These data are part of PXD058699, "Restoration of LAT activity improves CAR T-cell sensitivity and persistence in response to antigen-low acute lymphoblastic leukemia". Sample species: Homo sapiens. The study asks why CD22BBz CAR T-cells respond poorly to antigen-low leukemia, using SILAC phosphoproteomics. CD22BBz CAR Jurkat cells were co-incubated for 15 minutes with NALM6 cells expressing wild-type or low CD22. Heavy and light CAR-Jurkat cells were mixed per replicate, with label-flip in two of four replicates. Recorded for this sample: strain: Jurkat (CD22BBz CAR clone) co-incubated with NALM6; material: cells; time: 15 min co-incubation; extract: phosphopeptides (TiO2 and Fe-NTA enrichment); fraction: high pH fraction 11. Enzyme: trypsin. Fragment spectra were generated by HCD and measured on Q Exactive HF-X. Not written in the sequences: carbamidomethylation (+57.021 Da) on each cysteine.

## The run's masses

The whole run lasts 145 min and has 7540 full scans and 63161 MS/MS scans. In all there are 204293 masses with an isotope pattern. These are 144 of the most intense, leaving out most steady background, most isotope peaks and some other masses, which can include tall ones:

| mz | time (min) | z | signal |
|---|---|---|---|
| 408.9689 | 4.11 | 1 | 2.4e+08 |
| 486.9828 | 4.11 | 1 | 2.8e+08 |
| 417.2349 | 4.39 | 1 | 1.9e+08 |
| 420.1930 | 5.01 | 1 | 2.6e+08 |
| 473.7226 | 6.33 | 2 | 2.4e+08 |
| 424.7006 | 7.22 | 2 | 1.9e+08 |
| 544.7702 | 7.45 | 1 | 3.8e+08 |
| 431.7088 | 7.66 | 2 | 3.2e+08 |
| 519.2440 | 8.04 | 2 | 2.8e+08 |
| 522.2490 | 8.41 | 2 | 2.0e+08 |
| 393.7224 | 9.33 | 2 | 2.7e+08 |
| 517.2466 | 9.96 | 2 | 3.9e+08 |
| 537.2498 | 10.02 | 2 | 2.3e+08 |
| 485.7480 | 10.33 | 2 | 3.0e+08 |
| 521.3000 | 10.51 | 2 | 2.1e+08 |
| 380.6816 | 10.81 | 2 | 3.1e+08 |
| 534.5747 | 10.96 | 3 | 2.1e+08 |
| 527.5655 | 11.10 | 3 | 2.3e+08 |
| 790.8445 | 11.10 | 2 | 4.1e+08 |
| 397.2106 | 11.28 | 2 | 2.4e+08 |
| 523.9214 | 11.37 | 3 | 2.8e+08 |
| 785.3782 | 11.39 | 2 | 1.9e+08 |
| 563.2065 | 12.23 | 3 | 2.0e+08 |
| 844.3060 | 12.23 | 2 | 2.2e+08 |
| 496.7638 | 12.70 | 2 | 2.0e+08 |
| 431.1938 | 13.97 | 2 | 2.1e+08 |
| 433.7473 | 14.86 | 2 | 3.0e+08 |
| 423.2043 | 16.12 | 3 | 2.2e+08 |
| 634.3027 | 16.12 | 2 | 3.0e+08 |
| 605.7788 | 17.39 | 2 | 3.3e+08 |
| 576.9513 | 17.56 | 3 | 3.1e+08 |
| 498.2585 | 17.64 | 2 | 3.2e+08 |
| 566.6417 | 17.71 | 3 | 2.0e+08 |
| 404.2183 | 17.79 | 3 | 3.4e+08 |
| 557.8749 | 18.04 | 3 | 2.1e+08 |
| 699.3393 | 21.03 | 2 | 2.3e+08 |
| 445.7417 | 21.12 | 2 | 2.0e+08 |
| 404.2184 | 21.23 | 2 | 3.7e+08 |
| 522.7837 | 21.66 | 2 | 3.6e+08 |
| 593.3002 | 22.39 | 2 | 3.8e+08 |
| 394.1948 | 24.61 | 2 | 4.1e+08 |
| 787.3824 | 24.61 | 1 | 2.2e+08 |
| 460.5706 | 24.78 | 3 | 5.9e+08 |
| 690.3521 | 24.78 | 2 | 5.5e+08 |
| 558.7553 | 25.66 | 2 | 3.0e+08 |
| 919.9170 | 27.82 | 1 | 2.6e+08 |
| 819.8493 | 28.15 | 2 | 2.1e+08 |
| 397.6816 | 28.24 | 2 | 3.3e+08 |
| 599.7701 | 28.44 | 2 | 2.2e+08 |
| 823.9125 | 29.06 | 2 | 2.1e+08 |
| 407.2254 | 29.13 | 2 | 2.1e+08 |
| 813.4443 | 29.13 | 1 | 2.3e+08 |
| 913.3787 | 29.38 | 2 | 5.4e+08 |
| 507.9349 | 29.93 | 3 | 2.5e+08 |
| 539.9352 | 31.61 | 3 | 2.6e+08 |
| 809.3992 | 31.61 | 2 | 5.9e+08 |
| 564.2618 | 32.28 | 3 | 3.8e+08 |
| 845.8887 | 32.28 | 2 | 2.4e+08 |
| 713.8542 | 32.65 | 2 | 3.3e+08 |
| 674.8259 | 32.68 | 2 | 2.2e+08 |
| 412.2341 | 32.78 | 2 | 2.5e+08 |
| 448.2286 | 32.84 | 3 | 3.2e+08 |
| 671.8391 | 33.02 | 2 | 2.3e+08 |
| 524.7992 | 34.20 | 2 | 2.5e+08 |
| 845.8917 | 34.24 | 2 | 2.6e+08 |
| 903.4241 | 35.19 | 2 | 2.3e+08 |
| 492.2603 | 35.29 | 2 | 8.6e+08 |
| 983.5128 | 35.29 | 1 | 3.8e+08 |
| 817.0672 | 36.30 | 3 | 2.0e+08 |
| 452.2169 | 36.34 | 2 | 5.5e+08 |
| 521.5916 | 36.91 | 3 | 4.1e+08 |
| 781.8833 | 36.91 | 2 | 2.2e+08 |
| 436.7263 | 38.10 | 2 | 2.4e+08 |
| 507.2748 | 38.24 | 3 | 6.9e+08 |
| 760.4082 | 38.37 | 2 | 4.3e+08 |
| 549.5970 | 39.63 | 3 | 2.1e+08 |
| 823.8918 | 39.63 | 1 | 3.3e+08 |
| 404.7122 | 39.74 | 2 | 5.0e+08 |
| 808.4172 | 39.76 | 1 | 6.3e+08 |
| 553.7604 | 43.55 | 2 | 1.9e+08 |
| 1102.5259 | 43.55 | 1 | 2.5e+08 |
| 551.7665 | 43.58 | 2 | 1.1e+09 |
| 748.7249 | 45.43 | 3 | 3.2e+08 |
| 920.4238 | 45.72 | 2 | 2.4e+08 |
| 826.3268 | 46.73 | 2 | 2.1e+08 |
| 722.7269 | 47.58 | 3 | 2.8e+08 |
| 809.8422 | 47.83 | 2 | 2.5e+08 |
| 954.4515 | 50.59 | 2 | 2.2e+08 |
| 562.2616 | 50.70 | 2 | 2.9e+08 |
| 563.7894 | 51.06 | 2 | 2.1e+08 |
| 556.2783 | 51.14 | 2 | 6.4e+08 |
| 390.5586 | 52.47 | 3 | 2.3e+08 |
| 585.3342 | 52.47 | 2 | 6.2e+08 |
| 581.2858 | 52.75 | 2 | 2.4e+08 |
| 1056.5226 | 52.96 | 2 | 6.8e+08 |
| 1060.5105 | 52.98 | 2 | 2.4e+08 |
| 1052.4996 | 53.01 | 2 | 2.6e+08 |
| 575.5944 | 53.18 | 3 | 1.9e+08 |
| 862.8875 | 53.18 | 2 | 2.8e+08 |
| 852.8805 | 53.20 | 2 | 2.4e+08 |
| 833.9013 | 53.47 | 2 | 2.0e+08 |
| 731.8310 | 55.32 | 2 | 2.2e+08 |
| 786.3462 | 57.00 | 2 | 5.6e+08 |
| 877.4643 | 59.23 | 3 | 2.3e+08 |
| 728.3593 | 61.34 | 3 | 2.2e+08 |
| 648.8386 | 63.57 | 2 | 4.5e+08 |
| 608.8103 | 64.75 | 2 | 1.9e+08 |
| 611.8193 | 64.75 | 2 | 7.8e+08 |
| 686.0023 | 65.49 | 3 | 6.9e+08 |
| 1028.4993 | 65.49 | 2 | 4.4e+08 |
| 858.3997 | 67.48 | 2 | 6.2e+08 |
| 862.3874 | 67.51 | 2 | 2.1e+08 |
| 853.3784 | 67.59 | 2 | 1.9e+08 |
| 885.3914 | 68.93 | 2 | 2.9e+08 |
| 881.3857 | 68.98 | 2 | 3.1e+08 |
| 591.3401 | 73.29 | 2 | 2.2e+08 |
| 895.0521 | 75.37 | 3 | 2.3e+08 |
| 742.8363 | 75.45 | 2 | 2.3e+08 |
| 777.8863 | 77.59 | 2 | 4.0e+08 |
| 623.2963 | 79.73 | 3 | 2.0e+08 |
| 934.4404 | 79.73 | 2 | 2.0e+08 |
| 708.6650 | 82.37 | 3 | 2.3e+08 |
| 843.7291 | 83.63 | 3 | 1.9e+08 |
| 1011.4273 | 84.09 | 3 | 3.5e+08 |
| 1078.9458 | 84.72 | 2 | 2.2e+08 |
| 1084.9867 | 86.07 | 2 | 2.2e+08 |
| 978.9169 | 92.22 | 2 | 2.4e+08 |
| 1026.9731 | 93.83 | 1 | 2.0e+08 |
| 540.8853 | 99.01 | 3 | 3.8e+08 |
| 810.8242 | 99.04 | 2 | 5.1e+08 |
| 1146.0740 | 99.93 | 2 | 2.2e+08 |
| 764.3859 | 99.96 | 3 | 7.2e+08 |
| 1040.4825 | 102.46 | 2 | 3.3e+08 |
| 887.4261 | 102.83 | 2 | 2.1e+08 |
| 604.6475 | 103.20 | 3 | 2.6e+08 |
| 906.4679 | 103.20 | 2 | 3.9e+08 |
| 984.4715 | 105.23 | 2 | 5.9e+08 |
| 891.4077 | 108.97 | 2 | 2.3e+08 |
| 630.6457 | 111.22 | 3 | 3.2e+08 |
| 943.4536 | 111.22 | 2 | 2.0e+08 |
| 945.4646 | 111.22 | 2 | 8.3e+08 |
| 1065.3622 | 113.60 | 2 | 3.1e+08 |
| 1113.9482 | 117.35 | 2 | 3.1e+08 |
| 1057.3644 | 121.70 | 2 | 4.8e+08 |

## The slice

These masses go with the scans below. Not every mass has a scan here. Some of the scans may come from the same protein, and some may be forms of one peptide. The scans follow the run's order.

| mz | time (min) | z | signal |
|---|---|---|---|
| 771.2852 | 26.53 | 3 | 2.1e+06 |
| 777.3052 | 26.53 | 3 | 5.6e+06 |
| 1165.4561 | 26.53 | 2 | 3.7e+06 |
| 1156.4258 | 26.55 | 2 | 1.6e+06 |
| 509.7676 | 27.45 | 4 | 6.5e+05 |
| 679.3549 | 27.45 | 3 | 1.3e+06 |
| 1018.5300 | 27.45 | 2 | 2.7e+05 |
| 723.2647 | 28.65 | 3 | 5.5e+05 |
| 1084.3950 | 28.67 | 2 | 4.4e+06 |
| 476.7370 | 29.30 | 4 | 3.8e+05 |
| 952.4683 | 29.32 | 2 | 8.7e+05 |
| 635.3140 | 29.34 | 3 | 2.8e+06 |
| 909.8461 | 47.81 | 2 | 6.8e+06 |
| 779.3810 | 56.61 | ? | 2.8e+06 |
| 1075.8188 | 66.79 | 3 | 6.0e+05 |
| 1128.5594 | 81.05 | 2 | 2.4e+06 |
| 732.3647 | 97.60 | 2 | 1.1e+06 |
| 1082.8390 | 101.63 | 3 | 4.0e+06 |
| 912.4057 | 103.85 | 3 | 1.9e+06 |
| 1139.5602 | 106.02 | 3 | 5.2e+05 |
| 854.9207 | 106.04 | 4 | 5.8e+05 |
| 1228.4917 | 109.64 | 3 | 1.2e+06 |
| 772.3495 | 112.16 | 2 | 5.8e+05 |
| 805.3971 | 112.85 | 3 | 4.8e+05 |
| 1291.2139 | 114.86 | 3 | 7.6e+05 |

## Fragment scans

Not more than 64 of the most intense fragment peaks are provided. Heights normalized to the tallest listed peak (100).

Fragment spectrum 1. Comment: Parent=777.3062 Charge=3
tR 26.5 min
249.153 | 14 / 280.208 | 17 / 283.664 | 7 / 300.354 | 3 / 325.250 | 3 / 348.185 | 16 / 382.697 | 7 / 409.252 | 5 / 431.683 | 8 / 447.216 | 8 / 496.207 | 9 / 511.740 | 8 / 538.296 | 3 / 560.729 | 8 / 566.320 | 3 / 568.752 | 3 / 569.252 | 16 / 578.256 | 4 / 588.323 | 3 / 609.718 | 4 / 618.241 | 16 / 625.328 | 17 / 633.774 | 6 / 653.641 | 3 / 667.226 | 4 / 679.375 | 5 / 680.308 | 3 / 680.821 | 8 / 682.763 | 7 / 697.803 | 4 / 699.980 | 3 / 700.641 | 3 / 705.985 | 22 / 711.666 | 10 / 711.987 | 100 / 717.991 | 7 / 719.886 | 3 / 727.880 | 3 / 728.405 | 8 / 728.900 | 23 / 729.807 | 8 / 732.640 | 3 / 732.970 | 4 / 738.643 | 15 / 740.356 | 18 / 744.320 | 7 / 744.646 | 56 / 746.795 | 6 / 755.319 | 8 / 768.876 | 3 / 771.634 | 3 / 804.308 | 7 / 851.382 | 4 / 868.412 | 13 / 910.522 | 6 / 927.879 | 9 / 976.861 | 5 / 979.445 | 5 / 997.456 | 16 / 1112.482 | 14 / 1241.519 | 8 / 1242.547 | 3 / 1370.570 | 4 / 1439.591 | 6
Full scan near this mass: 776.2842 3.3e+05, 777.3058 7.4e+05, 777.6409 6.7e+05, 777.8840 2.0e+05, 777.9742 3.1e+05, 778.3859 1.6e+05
Peaks accounted for:
y2 280.208
y3 409.252
y4 538.296
y5 625.328
y6 740.356
y7 868.412
y8 997.456
y9 1112.482
y10 1241.519
y11 1370.570
b2 325.250
b4 2+ 249.153
b9 2+ 609.718
b10 2+ 667.226
y7-NH3 851.382
y8-H2O 979.445
y12-H3PO4 1439.591
b5-H3PO4 566.320
b5-H3PO4 2+ 283.664
b6-H3PO4 2+ 348.185
b7-H3PO4 2+ 431.683
b8-H3PO4 2+ 496.207
b9-H3PO4 2+ 560.729
b10-H3PO4 2+ 618.241
b11-H3PO4 2+ 682.763
b12-H3PO4 2+ 746.795
b13-H3PO4 2+ 804.308
b16-H3PO4 2+ 976.861
p-H3PO4 3+ 744.646
p-NH3 3+ 771.634
Peptide call: R[Label:13C(6)]R[Label:13C(6)]GDS[Phospho]ES[Phospho]EEDEQDSEEVR[Label:13C(6)] (secure)
Source protein: Splicing factor C9orf78 (C9orf78, Q9NZ63)

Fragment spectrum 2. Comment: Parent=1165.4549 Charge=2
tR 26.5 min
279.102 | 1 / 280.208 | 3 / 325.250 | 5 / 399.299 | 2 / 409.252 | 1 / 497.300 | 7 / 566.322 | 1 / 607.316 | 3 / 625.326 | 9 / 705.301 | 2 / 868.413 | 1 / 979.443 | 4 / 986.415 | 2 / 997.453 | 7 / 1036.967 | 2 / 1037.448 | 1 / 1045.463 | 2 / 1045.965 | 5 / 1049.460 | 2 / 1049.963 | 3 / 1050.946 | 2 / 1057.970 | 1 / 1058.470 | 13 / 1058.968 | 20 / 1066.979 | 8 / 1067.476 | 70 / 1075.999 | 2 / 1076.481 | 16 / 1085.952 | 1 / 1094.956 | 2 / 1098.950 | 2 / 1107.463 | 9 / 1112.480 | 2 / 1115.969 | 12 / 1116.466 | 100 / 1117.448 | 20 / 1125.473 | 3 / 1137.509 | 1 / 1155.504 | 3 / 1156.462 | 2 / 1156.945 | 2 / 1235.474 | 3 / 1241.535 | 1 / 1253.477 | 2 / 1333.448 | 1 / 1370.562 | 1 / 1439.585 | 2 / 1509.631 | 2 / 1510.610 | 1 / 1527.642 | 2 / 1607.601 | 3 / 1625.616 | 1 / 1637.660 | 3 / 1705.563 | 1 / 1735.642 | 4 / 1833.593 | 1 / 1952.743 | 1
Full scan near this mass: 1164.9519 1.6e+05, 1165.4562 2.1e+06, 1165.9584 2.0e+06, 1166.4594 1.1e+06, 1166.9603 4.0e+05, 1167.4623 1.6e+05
The same neutral mass as scan 1, in a different charge state and at about the same time. The peaks in common include that scan's y2, y3, y5, y7, y8, y9, y10 and y11.
Peaks accounted for:
y2 280.208
y3 409.252
y5 625.326
y7 868.413
y8 997.453
y9 1112.480
y10 1241.535
y11 1370.562
y14 1833.593
b2 325.250
b4 497.300
b10 1333.448
b13 1705.563
y5-H2O 607.316
y8-H2O 979.443
y12-H3PO4 1439.585
y14-H3PO4 1735.642
b5-H3PO4 566.322
b10-H3PO4 1235.474
b13-H3PO4 1607.601
b16-H3PO4 1952.743
p-H3PO4 2+ 1116.466
p-H2O 2+ 1156.462
p-NH3 2+ 1156.945
Peptide call: R[Label:13C(6)]R[Label:13C(6)]GDS[Phospho]ES[Phospho]EEDEQDSEEVR[Label:13C(6)] (secure)
Source protein: Splicing factor C9orf78 (C9orf78, Q9NZ63)

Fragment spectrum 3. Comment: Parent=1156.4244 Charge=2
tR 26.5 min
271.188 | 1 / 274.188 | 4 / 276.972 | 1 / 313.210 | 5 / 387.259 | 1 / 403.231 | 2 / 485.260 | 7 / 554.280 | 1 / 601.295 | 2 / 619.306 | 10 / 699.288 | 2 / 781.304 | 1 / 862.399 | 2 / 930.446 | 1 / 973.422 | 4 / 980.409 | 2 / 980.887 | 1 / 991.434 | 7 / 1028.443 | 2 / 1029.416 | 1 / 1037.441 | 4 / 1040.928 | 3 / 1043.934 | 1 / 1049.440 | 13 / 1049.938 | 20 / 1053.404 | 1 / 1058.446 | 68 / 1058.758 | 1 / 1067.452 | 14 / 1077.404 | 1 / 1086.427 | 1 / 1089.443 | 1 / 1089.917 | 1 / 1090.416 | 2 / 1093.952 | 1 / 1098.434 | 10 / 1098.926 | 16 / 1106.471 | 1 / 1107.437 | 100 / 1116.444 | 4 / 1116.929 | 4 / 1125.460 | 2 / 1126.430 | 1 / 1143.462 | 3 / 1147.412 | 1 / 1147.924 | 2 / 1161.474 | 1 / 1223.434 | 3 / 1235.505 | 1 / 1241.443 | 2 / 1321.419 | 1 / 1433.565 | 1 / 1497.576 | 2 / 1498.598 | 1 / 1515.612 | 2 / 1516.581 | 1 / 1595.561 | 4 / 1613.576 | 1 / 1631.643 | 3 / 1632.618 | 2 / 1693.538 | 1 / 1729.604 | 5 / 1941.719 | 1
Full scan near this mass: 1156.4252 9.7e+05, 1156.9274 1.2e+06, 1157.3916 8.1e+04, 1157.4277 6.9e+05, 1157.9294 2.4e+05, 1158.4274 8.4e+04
Peaks accounted for:
y2 274.188
y3 403.231
y5 619.306
y7 862.399
y8 991.434
y9 1106.471
y10 1235.505
b2 313.210
b4 485.260
b6 781.304
b10 1321.419
b13 1693.538
y5-H2O 601.295
y8-H2O 973.422
y9-NH3 1089.443
y12-H3PO4 1433.565
y14-H3PO4 1729.604
b5-H3PO4 554.280
b10-H3PO4 1223.434
b13-H3PO4 1595.561
p-H3PO4 2+ 1107.437
p-H2O 2+ 1147.412
p-NH3 2+ 1147.924
Peptide call: RRGDS[Phospho]ES[Phospho]EEDEQDSEEVR (secure)
Source protein: Splicing factor C9orf78 (C9orf78, Q9NZ63)

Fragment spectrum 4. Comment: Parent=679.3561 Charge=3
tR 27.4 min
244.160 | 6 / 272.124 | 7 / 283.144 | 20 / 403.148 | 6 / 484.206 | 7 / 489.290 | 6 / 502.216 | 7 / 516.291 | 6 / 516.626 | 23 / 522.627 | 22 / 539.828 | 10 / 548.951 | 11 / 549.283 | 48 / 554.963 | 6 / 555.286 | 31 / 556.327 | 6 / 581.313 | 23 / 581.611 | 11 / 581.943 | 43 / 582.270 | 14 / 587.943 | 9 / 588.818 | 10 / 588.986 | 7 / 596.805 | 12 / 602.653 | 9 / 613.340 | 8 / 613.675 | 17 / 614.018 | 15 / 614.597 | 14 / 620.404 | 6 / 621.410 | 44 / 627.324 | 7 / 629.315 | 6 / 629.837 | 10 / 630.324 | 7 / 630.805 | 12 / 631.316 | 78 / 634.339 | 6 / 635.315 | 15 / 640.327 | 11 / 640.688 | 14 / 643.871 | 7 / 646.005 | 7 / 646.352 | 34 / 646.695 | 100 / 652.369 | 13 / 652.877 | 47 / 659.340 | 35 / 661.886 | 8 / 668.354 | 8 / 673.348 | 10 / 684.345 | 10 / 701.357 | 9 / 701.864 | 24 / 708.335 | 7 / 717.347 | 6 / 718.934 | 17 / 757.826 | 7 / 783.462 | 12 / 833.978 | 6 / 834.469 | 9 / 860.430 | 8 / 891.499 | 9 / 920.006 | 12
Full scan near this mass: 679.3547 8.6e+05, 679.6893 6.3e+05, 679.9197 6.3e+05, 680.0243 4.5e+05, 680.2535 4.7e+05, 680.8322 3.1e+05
Peaks accounted for:
y5 621.410
y9 2+ 588.818
y11 2+ 701.864
y14 3+ 588.986
y15 3+ 627.324
b3 272.124
b5 502.216
b6 634.339
b8 860.430
b12 2+ 708.335
y9-H3PO4 2+ 539.828
y11-H3PO4 2+ 652.877
y12-H3PO4 2+ 718.934
y13-H3PO4 2+ 783.462
y14-H3PO4 2+ 833.978
y15-H3PO4 2+ 891.499
y16-H3PO4 2+ 920.006
b5-H2O 484.206
b12-H3PO4 2+ 659.340
p-H3PO4 3+ 646.695
p-H2O 3+ 673.348
int. GDTE 403.148
Peptide call: VGDTEK[Label:2H(4)]PEPER[Label:13C(6)]S[Phospho]PPNR[Label:13C(6)]K[Label:2H(4)] (secure)
Source protein: Splicing factor C9orf78 (C9orf78, Q9NZ63)

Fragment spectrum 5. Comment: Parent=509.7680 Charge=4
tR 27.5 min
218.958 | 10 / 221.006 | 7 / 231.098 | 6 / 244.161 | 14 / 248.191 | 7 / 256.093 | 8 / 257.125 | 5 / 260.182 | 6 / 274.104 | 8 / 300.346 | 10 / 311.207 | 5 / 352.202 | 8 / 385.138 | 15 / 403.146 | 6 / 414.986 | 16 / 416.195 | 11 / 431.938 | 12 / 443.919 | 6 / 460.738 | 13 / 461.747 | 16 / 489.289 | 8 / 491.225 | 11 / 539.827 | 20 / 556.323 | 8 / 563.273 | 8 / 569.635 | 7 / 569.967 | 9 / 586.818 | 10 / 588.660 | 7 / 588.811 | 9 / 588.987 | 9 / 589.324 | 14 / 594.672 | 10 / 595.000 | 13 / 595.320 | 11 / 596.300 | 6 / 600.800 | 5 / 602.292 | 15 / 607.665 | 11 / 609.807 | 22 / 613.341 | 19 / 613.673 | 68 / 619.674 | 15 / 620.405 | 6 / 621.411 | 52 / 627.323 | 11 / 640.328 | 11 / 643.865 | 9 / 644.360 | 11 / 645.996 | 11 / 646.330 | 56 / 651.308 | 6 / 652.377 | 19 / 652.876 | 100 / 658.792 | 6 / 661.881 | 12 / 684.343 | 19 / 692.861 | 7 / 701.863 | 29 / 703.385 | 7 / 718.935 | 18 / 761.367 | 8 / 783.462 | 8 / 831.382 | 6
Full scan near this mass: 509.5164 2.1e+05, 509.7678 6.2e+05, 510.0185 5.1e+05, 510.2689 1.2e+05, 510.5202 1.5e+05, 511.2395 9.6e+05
Same neutral mass as scan 4, at another charge and at about the same time. Recurring here: that scan's y5, y9 2+, y11 2+, y14 3+ and y15 3+.
Peaks accounted for:
y5 621.411
y5 2+ 311.207
y9 2+ 588.811
y11 2+ 701.863
y14 3+ 588.987
y15 3+ 627.323
y16 3+ 646.330
y9-H3PO4 2+ 539.827
y11-H3PO4 2+ 652.876
y11-H2O 2+ 692.861
y12-H3PO4 2+ 718.935
y13-H3PO4 2+ 783.462
int. GDT-H2O 256.093
int. GDT 274.104
int. GDTE 403.146
y14 3+ 13C 589.324
Peptide call: VGDTEK[Label:2H(4)]PEPER[Label:13C(6)]S[Phospho]PPNR[Label:13C(6)]K[Label:2H(4)] (secure)
Source protein: Splicing factor C9orf78 (C9orf78, Q9NZ63)

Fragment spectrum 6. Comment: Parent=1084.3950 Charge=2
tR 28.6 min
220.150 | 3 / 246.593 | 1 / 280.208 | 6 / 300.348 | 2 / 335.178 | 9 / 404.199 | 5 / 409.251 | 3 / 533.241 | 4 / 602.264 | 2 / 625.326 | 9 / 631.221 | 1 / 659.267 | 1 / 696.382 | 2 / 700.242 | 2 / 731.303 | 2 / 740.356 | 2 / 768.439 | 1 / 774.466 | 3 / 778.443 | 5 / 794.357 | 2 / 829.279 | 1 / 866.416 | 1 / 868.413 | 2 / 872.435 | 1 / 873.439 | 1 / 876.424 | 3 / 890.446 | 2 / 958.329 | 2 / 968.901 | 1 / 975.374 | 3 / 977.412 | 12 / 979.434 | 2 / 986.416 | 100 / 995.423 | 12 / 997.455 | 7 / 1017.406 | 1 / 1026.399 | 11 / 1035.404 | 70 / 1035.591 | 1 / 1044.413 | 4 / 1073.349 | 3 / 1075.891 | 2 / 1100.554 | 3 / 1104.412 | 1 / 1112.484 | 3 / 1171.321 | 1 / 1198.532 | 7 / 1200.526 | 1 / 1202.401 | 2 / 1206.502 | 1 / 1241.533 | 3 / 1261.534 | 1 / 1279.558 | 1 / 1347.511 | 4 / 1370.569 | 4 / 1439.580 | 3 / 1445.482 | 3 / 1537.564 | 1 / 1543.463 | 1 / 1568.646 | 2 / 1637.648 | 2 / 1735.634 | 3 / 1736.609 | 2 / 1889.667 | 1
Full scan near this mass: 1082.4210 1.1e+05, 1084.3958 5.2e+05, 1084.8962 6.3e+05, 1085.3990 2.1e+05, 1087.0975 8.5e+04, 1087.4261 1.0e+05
Against scan 2, the neutral mass is about 162.12 Da lighter. Shared peaks include that scan's y2, y3, y5, y7, y8, y9, y10 and y11. Shifted by that mass: scan 2's b4 to 335.178 (b3 here), b10 to 1171.321 (b9 here), b13 to 1543.463 (b12 here).
Peaks accounted for:
y2 280.208
y3 409.251
y5 625.326
y6 740.356
y7 868.413
y8 997.455
y9 1112.484
y10 1241.533
y11 1370.569
y12 1537.564
b2 220.150
b3 335.178
b5 631.221
b9 1171.321
b12 1543.463
y12-H3PO4 1439.580
y13-H3PO4 1568.646
y14-H3PO4 1735.634
b4-H3PO4 404.199
b5-H3PO4 533.241
b6-H3PO4 700.242
b7-H3PO4 829.279
b8-H3PO4 958.329
b9-H3PO4 1073.349
b10-H3PO4 1202.401
b12-H3PO4 1445.482
b16-H3PO4 1889.667
p-H3PO4 2+ 1035.404
p-NH3 2+ 1075.891
Peptide call: R[Label:13C(6)]GDS[Phospho]ES[Phospho]EEDEQDSEEVR[Label:13C(6)] (secure)
Source protein: Splicing factor C9orf78 (C9orf78, Q9NZ63)

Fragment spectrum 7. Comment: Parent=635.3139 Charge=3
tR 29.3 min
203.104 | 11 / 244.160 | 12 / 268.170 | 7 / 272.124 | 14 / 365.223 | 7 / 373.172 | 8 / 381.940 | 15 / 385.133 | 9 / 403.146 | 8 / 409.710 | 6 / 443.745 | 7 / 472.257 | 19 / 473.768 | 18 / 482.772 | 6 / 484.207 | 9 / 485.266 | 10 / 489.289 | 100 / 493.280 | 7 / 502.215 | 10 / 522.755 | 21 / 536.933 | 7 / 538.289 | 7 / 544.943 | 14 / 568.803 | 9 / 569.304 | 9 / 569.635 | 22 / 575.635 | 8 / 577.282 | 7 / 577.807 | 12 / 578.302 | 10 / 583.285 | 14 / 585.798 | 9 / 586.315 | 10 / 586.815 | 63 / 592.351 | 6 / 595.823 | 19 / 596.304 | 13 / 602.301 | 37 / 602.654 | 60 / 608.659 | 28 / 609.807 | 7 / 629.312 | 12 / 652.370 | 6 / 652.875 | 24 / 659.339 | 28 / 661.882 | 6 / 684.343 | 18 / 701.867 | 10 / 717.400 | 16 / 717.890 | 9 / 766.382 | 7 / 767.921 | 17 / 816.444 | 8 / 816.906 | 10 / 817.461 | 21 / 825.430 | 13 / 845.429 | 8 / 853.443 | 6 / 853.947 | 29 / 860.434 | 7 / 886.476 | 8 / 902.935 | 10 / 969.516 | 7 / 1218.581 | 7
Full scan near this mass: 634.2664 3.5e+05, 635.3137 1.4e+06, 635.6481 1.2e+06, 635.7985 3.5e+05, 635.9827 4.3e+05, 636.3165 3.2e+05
Against scan 5, this peptide measures about 132.12 Da lighter. Moved by the same mass, divided by the ion's charge: scan 5's y5 to 489.289 (y4 here), y9 2+ to 522.755 (y8 2+ here), y14 3+ to 544.943 (y13 3+ here), y15 3+ to 583.285 (y14 3+ here).
Peaks accounted for:
y4 489.289
y6 2+ 409.710
y8 2+ 522.755
y11 2+ 701.867
y12 2+ 766.382
y13 2+ 816.906
y13 3+ 544.943
y14 3+ 583.285
y15 2+ 902.935
b3 272.124
b4 373.172
b5 502.215
b8 860.434
y4-NH3 472.257
y8-H3PO4 2+ 473.768
y9-H3PO4 2+ 538.289
y10-H3PO4 2+ 586.815
y11-H3PO4 2+ 652.875
y12-H3PO4 2+ 717.400
y13-H3PO4 2+ 767.921
y14-H3PO4 2+ 825.430
y15-H3PO4 2+ 853.947
b5-H2O 484.207
b12-H3PO4 2+ 659.339
p-H3PO4 3+ 602.654
p-H2O 3+ 629.312
int. GDTE 403.146
Peptide call: VGDTEK[Label:2H(4)]PEPER[Label:13C(6)]S[Phospho]PPNR[Label:13C(6)] (secure)
Source protein: Splicing factor C9orf78 (C9orf78, Q9NZ63)

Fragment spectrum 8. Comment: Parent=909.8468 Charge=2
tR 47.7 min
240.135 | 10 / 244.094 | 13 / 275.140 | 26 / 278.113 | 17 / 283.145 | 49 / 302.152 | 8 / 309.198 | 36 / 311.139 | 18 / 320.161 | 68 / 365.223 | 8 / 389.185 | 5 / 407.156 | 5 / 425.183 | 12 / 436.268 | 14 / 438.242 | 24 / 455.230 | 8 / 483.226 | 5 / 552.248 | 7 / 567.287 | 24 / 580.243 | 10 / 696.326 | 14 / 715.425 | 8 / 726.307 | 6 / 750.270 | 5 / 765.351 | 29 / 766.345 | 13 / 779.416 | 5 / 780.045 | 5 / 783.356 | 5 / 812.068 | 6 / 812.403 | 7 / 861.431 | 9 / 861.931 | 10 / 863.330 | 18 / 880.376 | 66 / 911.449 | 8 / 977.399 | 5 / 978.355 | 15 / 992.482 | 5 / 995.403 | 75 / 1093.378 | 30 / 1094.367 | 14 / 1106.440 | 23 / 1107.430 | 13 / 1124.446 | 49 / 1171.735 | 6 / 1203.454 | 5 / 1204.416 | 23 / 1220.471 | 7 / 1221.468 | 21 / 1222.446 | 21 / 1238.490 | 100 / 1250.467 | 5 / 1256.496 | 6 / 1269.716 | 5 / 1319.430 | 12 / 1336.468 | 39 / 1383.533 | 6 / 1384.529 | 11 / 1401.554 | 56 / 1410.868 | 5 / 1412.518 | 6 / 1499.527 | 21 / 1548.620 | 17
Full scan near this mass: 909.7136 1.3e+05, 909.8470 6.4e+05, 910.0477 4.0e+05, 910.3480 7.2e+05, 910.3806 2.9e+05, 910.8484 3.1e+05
Peaks accounted for:
y2 309.198
y3 438.242
y4 567.287
y5 696.326
y6 863.330
y7 978.355
y8 1093.378
y10 1336.468
y11 1499.527
y11 2+ 750.270
b3 320.161
b4 483.226
b6 726.307
y6-H3PO4 765.351
y7-H3PO4 880.376
y8-H3PO4 995.403
y9-H3PO4 1124.446
y9-H2O 1204.416
y10-H3PO4 1238.490
y10-NH3 1319.430
y11-H3PO4 1401.554
y12-H3PO4 1548.620
b3-H2O 302.152
b5-NH3 580.243
b12-H3PO4 1412.518
a4 455.230
int. NE 244.094
int. YN 278.113
int. FY-CO 283.145
int. FY 311.139
int. YNE 407.156
int. FYN 425.183
Peptide call: TAFYNEDDS[Phospho]EEEQR[Label:13C(6)] (secure)
Source protein: PH-interacting protein (PHIP, Q8WWQ0)

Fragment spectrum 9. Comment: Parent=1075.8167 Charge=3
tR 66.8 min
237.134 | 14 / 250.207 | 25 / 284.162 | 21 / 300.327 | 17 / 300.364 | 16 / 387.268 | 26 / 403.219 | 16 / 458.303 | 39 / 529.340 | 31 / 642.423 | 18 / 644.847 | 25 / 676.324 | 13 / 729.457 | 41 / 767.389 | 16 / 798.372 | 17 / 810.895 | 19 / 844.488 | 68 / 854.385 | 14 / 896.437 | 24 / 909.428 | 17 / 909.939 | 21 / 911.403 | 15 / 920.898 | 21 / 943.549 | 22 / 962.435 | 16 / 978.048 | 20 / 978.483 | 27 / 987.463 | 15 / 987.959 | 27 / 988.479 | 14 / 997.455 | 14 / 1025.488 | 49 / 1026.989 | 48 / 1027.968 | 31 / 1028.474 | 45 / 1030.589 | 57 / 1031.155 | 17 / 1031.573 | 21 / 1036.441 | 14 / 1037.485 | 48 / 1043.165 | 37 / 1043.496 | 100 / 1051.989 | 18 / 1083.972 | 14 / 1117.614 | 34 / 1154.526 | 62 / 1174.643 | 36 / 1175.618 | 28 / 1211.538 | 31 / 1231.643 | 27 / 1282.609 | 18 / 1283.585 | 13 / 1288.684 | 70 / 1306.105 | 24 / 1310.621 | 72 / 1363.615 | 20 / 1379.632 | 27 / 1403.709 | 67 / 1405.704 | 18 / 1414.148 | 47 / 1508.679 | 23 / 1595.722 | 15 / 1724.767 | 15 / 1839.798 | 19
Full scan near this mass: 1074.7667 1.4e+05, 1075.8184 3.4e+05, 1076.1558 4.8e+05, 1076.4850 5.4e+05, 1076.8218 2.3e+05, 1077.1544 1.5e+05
Peaks accounted for:
y2 250.207
y3 387.268
y4 458.303
y5 529.340
y6 642.423
y7 729.457
y8 844.488
y9 943.549
y10 1030.589
y11 1117.614
y12 1174.643
y13 1231.643
y14 1288.684
y14 2+ 644.847
y15 1403.709
y21 2+ 1036.441
b4 403.219
b7 767.389
b8 896.437
b9 1025.488
b10 1154.526
b11 1211.538
b12 1310.621
y19-H3PO4 2+ 909.428
y21-H3PO4 2+ 987.463
y22-H3PO4 2+ 1051.989
b3-H2O 284.162
b13-H2O 1379.632
b14-H2O 1508.679
b15-H3PO4 1595.722
b15-H3PO4 2+ 798.372
b16-H3PO4 1724.767
b17-H3PO4 1839.798
p-H3PO4 3+ 1043.165
int. HV 237.134
y21-H3PO4 2+ 13C 987.959
p-H3PO4 3+ 13C 1043.496
Peptide call: TSITDSR[Label:13C(6)]EEEGVSES[Phospho]EDGGGSSVDSLAAHVK[Label:2H(4)] (uncertain); alternatively TSITDSR[Label:13C(6)]EEEGVS[Phospho]ESEDGGGSSVDSLAAHVK[Label:2H(4)] (uncertain)
Localization is not certain.
Source protein: Centrosome-associated protein ALMS1 (ALMS1, Q8TCU4)

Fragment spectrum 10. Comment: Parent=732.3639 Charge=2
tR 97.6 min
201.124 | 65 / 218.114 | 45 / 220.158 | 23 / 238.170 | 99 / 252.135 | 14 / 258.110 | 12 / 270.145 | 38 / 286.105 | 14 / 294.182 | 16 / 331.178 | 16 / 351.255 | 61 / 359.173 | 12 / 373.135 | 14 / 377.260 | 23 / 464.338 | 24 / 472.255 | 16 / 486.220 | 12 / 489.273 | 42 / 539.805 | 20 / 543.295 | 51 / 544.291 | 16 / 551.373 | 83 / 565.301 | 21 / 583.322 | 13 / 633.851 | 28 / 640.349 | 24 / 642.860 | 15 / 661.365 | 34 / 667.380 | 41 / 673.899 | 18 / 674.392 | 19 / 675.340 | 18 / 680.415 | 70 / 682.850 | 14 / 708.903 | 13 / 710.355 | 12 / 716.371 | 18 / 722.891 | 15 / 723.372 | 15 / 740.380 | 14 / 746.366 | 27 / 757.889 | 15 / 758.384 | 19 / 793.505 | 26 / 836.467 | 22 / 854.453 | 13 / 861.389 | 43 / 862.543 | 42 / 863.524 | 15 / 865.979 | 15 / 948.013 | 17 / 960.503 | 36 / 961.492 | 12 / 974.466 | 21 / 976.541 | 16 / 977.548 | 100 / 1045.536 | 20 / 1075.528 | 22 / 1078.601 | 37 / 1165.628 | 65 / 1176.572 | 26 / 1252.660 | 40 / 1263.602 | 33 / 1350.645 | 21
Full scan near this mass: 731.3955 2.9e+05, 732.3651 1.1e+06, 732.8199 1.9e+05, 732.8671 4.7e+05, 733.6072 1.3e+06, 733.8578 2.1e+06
Peaks accounted for:
y2 238.170
y3 351.255
y4 464.338
y5 551.373
y6 680.415
y7 793.505
y8 960.503
y9 1075.528
y10 1176.572
y11 1263.602
y12 1350.645
b2 201.124
y2-H2O 220.158
y9-H3PO4 977.548
y9-H3PO4 2+ 489.273
y10-H3PO4 1078.601
y10-H3PO4 2+ 539.805
y11-H3PO4 1165.628
y11-H3PO4 2+ 583.322
y12-H3PO4 1252.660
b3-H2O 270.145
b5-H2O 486.220
Peptide call: LSSTDS[Phospho]LESLLSK[Label:2H(4)] (secure)
Source protein: Isoform 2 of HBS1-like protein (HBS1L, Q9Y450-2)

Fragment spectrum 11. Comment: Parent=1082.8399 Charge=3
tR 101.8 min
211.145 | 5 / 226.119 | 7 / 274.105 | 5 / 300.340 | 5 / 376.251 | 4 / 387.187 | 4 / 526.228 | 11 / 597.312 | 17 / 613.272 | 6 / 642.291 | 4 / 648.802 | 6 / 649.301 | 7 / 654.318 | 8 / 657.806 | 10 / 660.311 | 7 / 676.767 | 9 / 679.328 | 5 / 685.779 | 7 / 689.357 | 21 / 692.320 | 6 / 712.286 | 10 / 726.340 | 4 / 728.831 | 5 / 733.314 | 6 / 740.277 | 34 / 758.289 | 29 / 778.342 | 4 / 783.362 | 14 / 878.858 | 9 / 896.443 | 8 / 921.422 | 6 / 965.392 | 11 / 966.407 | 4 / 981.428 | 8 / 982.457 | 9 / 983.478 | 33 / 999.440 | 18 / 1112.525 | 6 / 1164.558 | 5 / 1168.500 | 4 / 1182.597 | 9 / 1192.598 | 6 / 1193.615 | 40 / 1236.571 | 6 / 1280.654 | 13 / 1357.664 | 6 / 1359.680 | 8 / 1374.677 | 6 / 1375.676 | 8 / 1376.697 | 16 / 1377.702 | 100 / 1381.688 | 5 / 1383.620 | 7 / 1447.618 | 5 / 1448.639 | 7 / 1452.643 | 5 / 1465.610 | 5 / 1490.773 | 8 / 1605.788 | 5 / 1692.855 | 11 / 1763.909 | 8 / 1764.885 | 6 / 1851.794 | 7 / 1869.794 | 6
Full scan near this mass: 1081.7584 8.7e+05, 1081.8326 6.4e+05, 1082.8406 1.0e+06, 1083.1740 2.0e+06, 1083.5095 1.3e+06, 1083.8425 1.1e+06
Peaks accounted for:
y5 654.318
y6 783.362
y7 896.443
y8 983.478
y10 1193.615
y10 2+ 597.312
y11 1280.654
y12 1377.702
y12 2+ 689.357
y13 1490.773
y14 1605.788
y15 1692.855
y16 1763.909
b6 758.289
b10 1168.500
b12 2+ 685.779
b16 2+ 878.858
b17 1869.794
y12-H2O 1359.680
b6-H3PO4 660.311
b6-H2O 740.277
b8-H2O 965.392
b12-H2O 2+ 676.767
b13-H2O 1465.610
b13-H2O 2+ 733.314
b14-H3PO4 2+ 728.831
b17-H2O 1851.794
int. PL 211.145
int. PQ 226.119
int. ASD 274.105
int. DSIA 387.187
int. PQGQD 526.228
Peptide call: ENHS[Phospho]PLPQGQDSIASDLPSPISLEQCQSK[Label:2H(4)] (secure)
Source protein: Centrosome-associated protein ALMS1 (ALMS1, Q8TCU4)

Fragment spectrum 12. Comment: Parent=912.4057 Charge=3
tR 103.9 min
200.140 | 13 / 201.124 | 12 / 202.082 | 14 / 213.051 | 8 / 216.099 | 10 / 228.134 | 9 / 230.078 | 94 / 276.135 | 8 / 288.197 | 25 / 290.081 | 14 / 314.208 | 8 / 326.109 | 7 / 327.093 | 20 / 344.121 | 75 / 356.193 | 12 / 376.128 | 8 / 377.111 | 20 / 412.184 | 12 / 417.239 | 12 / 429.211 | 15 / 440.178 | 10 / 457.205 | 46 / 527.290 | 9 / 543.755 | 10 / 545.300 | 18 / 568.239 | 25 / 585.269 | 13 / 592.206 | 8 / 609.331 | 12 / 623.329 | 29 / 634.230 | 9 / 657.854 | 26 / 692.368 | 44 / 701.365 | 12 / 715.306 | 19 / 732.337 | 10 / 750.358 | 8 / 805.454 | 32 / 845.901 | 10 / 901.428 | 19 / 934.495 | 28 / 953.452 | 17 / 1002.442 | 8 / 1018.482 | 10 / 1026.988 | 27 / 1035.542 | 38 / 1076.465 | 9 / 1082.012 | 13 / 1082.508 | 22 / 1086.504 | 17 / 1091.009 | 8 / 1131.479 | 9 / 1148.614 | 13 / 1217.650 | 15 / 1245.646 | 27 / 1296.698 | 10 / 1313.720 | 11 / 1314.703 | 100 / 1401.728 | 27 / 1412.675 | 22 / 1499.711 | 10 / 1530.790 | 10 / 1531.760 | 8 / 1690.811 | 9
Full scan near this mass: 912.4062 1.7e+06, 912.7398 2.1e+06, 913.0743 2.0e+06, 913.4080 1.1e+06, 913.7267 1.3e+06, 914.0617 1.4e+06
Peaks accounted for:
y2 288.197
y3 417.239
y4 545.300
y5 692.368
y6 805.454
y7 934.495
y8 1035.542
y11 1412.675
y12 1499.711
y12 2+ 750.358
y16 2+ 1002.442
b2 230.078
b3 344.121
b4 457.205
b5 585.269
b6 732.337
y4-H2O 527.290
y10-H3PO4 1217.650
y10-H3PO4 2+ 609.331
y11-H3PO4 1314.703
y11-H3PO4 2+ 657.854
y12-H3PO4 1401.728
y12-H3PO4 2+ 701.365
y13-H3PO4 1530.790
y14-H3PO4 1690.811
y14-H3PO4 2+ 845.901
y16-H3PO4 2+ 953.452
y17-H3PO4 2+ 1026.988
y18-H3PO4 2+ 1091.009
b2-NH3 213.051
b3-H2O 326.109
b3-NH3 327.093
b4-NH3 440.178
b5-NH3 568.239
b6-NH3 715.306
a2 202.082
a4 429.211
int. NL-CO 200.140
int. SQ 216.099
int. NL 228.134
int. QF 276.135
int. CE 290.081
int. NLQ 356.193
int. SQC 376.128
int. CES 377.111
Peptide call: NDNLQFSQCESPS[Phospho]LTELFQEHK[Label:2H(4)] (secure)
Source protein: Isoform 2 of HBS1-like protein (HBS1L, Q9Y450-2)

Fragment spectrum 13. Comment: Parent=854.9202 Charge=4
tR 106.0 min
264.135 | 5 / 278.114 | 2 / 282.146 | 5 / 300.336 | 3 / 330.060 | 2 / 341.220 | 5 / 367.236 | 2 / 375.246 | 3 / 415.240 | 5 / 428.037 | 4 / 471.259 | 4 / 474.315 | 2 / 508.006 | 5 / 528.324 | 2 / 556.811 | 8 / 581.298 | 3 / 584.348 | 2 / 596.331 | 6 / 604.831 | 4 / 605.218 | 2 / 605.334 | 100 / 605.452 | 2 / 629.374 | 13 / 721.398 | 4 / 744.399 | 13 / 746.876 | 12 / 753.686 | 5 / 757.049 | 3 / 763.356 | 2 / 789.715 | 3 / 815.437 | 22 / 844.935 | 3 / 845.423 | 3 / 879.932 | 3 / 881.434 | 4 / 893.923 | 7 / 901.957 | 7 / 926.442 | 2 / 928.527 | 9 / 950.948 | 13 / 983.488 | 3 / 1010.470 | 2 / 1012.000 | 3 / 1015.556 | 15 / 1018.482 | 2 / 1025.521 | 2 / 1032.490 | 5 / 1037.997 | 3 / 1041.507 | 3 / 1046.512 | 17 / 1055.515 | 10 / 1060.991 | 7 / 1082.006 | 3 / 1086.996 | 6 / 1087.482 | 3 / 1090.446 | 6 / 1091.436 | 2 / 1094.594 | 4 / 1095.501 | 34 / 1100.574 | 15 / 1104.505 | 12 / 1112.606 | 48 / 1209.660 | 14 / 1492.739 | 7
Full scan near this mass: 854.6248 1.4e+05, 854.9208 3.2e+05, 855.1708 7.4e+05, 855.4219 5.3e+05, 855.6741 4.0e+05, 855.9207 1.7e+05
Peaks accounted for:
y3 415.240
y4 528.324
y5 629.374
y6 744.399
y7 815.437
y8 928.527
y9 1015.556
y10 1112.606
y10 2+ 556.811
y11 1209.660
y11 2+ 605.334
b6 471.259
b7 584.348
b8 721.398
b9 881.434
b11 1100.574
b17 2+ 893.923
b18 2+ 950.948
b19 2+ 1032.490
b20 2+ 1060.991
b21 2+ 1104.505
y10-H2O 1094.594
y11-H2O 2+ 596.331
b15-H3PO4 1492.739
b15-H3PO4 2+ 746.876
b17-H3PO4 2+ 844.935
b18-H3PO4 2+ 901.957
b19-H3PO4 2+ 983.488
b20-H3PO4 2+ 1012.000
b21-H3PO4 2+ 1055.515
b21-H2O 2+ 1095.501
int. SPP-H2O 264.135
int. NY 278.114
int. SPP 282.146
int. PPSIAD 581.298
Peptide call: GSALAALHCGR[Label:13C(6)]PPES[Phospho]PVNYGSPPSIADTLFSR[Label:13C(6)] (secure)
Source protein: PH-interacting protein (PHIP, Q8WWQ0)

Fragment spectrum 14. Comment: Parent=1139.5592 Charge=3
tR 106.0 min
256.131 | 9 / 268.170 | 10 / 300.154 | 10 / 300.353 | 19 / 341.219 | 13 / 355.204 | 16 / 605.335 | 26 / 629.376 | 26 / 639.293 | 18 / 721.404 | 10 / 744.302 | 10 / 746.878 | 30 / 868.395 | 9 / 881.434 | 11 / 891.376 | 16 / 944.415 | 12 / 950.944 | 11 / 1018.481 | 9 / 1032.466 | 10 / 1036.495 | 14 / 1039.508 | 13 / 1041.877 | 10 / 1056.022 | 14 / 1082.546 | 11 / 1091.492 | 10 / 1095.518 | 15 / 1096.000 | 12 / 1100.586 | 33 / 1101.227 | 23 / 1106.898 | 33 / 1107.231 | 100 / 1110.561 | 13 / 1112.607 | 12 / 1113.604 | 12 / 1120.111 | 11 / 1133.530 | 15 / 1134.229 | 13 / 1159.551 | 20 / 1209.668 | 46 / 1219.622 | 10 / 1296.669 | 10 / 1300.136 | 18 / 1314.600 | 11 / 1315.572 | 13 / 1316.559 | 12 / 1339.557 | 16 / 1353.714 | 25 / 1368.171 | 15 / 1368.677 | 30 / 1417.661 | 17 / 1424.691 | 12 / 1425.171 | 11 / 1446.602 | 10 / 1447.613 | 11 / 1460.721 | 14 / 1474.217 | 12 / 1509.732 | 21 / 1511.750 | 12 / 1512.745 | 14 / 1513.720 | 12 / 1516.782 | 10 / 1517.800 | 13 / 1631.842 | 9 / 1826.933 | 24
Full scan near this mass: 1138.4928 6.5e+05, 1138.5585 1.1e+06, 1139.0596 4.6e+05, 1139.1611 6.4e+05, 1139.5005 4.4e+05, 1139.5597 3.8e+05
The same neutral mass as scan 13, in a different charge state and at about the same time. Recurring here: scan 13's b8, b9, b11, b18 2+, y5, y10, y11 and y11 2+.
Peaks accounted for:
y2 268.170
y5 629.376
y10 1112.607
y11 1209.668
y11 2+ 605.335
y12 1296.669
y13 1353.714
y14 1516.782
y17 1826.933
b8 721.404
b9 881.434
b11 1100.586
b18 2+ 950.944
b19 2+ 1032.466
y23-H3PO4 2+ 1219.622
y25-H3PO4 2+ 1368.171
y26-H3PO4 2+ 1424.691
b11-H2O 1082.546
b15-H3PO4 2+ 746.878
b21-H2O 2+ 1095.518
b21-NH3 2+ 1096.000
p-H3PO4 3+ 1106.898
p-H2O 3+ 1133.530
int. IAD 300.154
p-H3PO4 3+ 13C 1107.231
y10 13C 1113.604
y25-H3PO4 2+ 13C 1368.677
Peptide call: GSALAALHCGR[Label:13C(6)]PPES[Phospho]PVNYGSPPSIADTLFSR[Label:13C(6)] (probable)
Source protein: PH-interacting protein (PHIP, Q8WWQ0)

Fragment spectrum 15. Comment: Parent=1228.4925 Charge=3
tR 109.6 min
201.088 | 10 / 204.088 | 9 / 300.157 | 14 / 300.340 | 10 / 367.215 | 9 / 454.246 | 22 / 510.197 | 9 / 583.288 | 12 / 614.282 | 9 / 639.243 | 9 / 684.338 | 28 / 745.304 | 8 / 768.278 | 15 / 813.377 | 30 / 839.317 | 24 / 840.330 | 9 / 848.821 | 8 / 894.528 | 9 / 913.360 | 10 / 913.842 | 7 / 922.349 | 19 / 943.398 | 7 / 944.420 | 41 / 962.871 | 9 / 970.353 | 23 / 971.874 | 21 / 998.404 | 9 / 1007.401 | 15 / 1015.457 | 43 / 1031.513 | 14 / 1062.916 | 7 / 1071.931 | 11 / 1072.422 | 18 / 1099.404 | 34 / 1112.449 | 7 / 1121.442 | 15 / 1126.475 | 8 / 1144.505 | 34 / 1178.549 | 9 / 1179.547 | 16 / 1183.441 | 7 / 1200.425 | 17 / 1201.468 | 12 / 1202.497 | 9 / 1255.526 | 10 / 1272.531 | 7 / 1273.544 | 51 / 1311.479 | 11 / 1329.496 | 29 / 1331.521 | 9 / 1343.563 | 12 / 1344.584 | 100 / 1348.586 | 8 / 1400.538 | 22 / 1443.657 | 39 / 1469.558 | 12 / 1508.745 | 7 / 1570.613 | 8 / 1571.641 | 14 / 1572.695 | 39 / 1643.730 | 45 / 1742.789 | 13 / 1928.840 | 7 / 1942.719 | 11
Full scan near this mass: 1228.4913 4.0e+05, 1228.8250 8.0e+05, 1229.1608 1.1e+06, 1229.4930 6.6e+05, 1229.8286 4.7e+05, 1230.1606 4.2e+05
Peaks accounted for:
y3 367.215
y4 454.246
y5 583.288
y6 684.338
y7 813.377
y8 944.420
y9 1015.457
y10 1144.505
y11 1273.544
y12 1344.584
y13 1443.657
y14 1572.695
y15 1643.730
y16 1742.789
y18 1928.840
b2 201.088
b5 510.197
b6 639.243
b7 768.278
b8 839.317
b9 970.353
b10 1099.404
b12 1329.496
b13 1400.538
y11-H2O 1255.526
b12-H2O 1311.479
b14-H3PO4 1469.558
b15-H3PO4 1570.613
b18-H3PO4 2+ 922.349
b20-H3PO4 2+ 1007.401
b21-H3PO4 2+ 1071.931
int. EVA 300.157
Peptide call: AEDGHEEAMETEAS[Phospho]TSGEVAEVAEEAMETESSEK[Label:2H(4)] (uncertain); alternatively AEDGHEEAMETEASTS[Phospho]GEVAEVAEEAMETESSEK[Label:2H(4)] (uncertain); alternatively AEDGHEEAMETEAST[Phospho]SGEVAEVAEEAMETESSEK[Label:2H(4)] (outside chance)
Localization is not certain.
Source protein: E3 ubiquitin-protein ligase RNF213 (RNF213, Q63HN8)

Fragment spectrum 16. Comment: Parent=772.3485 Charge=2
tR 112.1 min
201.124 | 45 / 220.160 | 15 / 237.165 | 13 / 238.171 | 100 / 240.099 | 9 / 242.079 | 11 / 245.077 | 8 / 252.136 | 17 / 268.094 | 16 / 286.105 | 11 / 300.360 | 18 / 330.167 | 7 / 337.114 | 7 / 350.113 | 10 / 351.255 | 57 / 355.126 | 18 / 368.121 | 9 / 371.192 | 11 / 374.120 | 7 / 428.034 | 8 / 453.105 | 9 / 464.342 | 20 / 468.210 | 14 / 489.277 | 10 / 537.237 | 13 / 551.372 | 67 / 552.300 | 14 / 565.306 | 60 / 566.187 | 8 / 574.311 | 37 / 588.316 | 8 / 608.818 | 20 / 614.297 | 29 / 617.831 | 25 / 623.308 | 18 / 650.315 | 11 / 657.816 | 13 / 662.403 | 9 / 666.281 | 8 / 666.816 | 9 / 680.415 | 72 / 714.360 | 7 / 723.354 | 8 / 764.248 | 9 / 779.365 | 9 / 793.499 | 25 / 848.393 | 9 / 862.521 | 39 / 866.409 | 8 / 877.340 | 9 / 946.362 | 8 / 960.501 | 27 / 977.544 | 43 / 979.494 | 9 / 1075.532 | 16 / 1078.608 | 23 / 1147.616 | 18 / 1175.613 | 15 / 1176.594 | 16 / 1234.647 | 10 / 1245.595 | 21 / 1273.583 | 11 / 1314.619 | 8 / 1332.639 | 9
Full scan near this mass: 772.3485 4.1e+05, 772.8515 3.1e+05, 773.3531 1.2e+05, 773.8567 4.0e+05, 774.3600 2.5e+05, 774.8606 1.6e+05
Relative to scan 10, the neutral mass is about 79.97 Da heavier. The peaks in common include scan 10's y2, y3, y4, y5, y6, y7, y8 and y9.
Peaks accounted for:
y2 238.171
y3 351.255
y4 464.342
y5 551.372
y6 680.415
y7 793.499
y8 960.501
y9 1075.532
b2 201.124
b3 368.121
y2-H2O 220.160
y6-H2O 662.403
y8-H3PO4 862.521
y9-H3PO4 977.544
y9-H3PO4 2+ 489.277
y11-H3PO4 1245.595
y12-H3PO4 1332.639
y12-H3PO4 2+ 666.816
b3-H2O 350.113
b4-H3PO4 371.192
b5-H2O 566.187
p-H3PO4 2+ 723.354
int. LES 330.167
Peptide call: LSS[Phospho]TDS[Phospho]LESLLSK[Label:2H(4)] (secure)
Source protein: Isoform 2 of HBS1-like protein (HBS1L, Q9Y450-2)

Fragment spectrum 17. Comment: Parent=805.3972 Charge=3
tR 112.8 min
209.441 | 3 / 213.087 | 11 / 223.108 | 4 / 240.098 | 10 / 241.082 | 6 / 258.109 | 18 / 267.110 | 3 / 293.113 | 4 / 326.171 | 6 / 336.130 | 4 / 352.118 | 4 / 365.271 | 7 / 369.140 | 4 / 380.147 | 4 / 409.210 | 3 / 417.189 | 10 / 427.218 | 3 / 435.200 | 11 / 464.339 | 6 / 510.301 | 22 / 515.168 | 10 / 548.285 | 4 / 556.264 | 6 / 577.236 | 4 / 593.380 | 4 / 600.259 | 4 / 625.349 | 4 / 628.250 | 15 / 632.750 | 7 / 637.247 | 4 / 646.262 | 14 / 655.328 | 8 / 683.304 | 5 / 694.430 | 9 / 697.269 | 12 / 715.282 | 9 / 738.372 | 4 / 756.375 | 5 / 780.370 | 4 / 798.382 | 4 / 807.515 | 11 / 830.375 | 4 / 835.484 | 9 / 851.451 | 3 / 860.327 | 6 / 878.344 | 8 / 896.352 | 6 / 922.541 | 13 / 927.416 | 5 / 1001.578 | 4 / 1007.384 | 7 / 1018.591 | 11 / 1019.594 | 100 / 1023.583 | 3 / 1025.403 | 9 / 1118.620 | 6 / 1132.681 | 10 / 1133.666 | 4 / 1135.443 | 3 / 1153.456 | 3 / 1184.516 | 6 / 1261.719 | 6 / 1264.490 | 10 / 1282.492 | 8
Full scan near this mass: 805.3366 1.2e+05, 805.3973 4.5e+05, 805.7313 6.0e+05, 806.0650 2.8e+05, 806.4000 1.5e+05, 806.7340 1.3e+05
Peaks accounted for:
y3 365.271
y4 464.339
y5 593.380
y6 694.430
y7 807.515
y8 922.541
y9 1019.594
y9 2+ 510.301
y10 1132.681
y11 1261.719
b2 267.110
b5 646.262
b7 896.352
b8 1025.403
b9 1153.456
b9 2+ 577.236
b10 1282.492
y9-H2O 1001.578
b3-H3PO4 336.130
b4-H3PO4 435.200
b4-H2O 515.168
b5-H3PO4 548.285
b5-H2O 628.250
b6-H2O 715.282
b7-H3PO4 798.382
b7-H2O 878.344
b8-H3PO4 927.416
b8-H2O 1007.384
b9-H2O 1135.443
b10-H3PO4 1184.516
b10-H2O 1264.490
b10-H2O 2+ 632.750
int. PD 213.087
int. EQ-H2O 240.098
int. EQ 258.109
int. YE 293.113
int. LPD 326.171
int. SYE 380.147
int. PDLT 427.218
int. PDLTE 556.264
int. PDLTEV 655.328
Peptide call: EHS[Phospho]VISYEQELPDLTEVTLK[Label:2H(4)] (secure)
Source protein: Centrosome-associated protein ALMS1 (ALMS1, Q8TCU4)

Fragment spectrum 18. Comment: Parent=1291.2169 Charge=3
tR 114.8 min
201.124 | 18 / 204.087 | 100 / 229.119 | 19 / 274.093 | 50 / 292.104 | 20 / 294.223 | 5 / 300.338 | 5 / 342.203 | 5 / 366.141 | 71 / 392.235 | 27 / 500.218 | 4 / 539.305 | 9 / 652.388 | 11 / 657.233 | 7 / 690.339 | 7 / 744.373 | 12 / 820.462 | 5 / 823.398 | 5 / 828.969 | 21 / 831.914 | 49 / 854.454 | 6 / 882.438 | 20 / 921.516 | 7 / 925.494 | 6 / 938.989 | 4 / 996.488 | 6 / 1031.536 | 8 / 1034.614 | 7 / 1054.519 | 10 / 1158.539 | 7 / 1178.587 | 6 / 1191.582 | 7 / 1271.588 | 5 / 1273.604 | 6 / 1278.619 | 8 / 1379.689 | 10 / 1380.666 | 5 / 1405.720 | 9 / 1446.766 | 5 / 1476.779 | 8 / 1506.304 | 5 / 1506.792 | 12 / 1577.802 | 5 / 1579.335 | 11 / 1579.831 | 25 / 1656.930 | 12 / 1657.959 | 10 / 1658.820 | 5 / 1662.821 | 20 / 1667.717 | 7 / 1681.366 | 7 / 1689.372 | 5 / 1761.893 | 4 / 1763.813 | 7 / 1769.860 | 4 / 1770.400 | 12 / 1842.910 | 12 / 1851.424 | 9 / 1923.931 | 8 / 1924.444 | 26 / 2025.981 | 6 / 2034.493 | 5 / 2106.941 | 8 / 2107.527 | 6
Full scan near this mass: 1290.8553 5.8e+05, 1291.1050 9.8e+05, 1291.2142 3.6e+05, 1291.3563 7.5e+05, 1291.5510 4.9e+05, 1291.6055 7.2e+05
Peaks accounted for:
y3 392.235
y4 539.305
y5 652.388
y7 854.454
y8 925.494
y9 1054.519
y10 1191.582
y11 1278.619
y12 2+ 690.339
y15 1662.821
y15 2+ 831.914
y16 2+ 882.438
y17 2+ 938.989
y18 2+ 996.488
b2 229.119
b3 342.203
y15-NH3 2+ 823.398
a2 201.124
Peptide call: DLLS[Phospho]GEEEEETQS[Phospho]SADDLTPSVTSHEASDLFPNR[Label:13C(6)] (outside chance); alternatively DLLS[Phospho]GEEEEETQSS[Phospho]ADDLTPSVTSHEASDLFPNR[Label:13C(6)] (outside chance); alternatively DLLSGEEEEETQS[Phospho]S[Phospho]ADDLTPSVTSHEASDLFPNR[Label:13C(6)] (outside chance); alternatively DLLS[Phospho]GEEEEET[Phospho]QSSADDLTPSVTSHEASDLFPNR[Label:13C(6)] (outside chance)
Localization is not certain.
Source protein: Mesoderm induction early response protein 2 (MIER2, Q8N344), if the peptide is right

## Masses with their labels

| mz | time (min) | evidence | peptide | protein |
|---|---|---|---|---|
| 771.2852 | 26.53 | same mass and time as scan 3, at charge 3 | RRGDS[Phospho]ES[Phospho]EEDEQDSEEVR | C9orf78 |
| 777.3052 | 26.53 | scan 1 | R[Label:13C(6)]R[Label:13C(6)]GDS[Phospho]ES[Phospho]EEDEQDSEEVR[Label:13C(6)] | C9orf78 |
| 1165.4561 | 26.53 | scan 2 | R[Label:13C(6)]R[Label:13C(6)]GDS[Phospho]ES[Phospho]EEDEQDSEEVR[Label:13C(6)] | C9orf78 |
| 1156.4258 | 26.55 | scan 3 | RRGDS[Phospho]ES[Phospho]EEDEQDSEEVR | C9orf78 |
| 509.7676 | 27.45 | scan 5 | VGDTEK[Label:2H(4)]PEPER[Label:13C(6)]S[Phospho]PPNR[Label:13C(6)]K[Label:2H(4)] | C9orf78 |
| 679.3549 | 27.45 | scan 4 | VGDTEK[Label:2H(4)]PEPER[Label:13C(6)]S[Phospho]PPNR[Label:13C(6)]K[Label:2H(4)] | C9orf78 |
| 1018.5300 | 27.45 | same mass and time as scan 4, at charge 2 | VGDTEK[Label:2H(4)]PEPER[Label:13C(6)]S[Phospho]PPNR[Label:13C(6)]K[Label:2H(4)] | C9orf78 |
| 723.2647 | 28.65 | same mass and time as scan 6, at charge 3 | R[Label:13C(6)]GDS[Phospho]ES[Phospho]EEDEQDSEEVR[Label:13C(6)] | C9orf78 |
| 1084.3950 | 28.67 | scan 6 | R[Label:13C(6)]GDS[Phospho]ES[Phospho]EEDEQDSEEVR[Label:13C(6)] | C9orf78 |
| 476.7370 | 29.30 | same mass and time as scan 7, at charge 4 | VGDTEK[Label:2H(4)]PEPER[Label:13C(6)]S[Phospho]PPNR[Label:13C(6)] | C9orf78 |
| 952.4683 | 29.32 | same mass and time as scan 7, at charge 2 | VGDTEK[Label:2H(4)]PEPER[Label:13C(6)]S[Phospho]PPNR[Label:13C(6)] | C9orf78 |
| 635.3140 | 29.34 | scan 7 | VGDTEK[Label:2H(4)]PEPER[Label:13C(6)]S[Phospho]PPNR[Label:13C(6)] | C9orf78 |
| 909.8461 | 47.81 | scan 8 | TAFYNEDDS[Phospho]EEEQR[Label:13C(6)] | PHIP |
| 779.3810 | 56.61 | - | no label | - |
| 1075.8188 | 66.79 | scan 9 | TSITDSR[Label:13C(6)]EEEGVSES[Phospho]EDGGGSSVDSLAAHVK[Label:2H(4)] (site uncertain) | ALMS1 |
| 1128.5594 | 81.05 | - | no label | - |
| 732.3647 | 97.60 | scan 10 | LSSTDS[Phospho]LESLLSK[Label:2H(4)] | HBS1L |
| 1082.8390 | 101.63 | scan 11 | ENHS[Phospho]PLPQGQDSIASDLPSPISLEQCQSK[Label:2H(4)] | ALMS1 |
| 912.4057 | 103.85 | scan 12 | NDNLQFSQCESPS[Phospho]LTELFQEHK[Label:2H(4)] | HBS1L |
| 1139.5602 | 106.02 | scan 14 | GSALAALHCGR[Label:13C(6)]PPES[Phospho]PVNYGSPPSIADTLFSR[Label:13C(6)] | PHIP |
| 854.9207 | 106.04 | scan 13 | GSALAALHCGR[Label:13C(6)]PPES[Phospho]PVNYGSPPSIADTLFSR[Label:13C(6)] | PHIP |
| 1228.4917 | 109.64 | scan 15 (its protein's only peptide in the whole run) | AEDGHEEAMETEAS[Phospho]TSGEVAEVAEEAMETESSEK[Label:2H(4)] (site uncertain) | RNF213 (rests on one peptide) |
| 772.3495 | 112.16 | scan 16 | LSS[Phospho]TDS[Phospho]LESLLSK[Label:2H(4)] | HBS1L |
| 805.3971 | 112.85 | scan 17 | EHS[Phospho]VISYEQELPDLTEVTLK[Label:2H(4)] | ALMS1 |
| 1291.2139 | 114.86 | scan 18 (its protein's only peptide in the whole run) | DLLS[Phospho]GEEEEETQS[Phospho]SADDLTPSVTSHEASDLFPNR[Label:13C(6)] (only a guess) | MIER2, if the peptide is right (rests on one peptide) |

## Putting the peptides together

- Scans 1, 2, 3, 4, 5, 6 and 7: 4 peptides of Splicing factor C9orf78 (C9orf78, Q9NZ63). These scans cover residues 11-28 and 250-266 of its 289 residues.
- Scans 8, 13 and 14: 2 peptides of PH-interacting protein (PHIP, Q8WWQ0). These scans cover residues 122-153 and 1775-1788 of its 1821 residues.
- Scans 9, 11 and 17: 3 peptides of Centrosome-associated protein ALMS1 (ALMS1, Q8TCU4). These scans cover residues 1855-1874, 2454-2484 and 2944-2972 of its 4168 residues.
- Scans 10, 12 and 16: 2 peptides of Isoform 2 of HBS1-like protein (HBS1L, Q9Y450-2). These scans cover residues 244-256 and 363-384 of its 632 residues.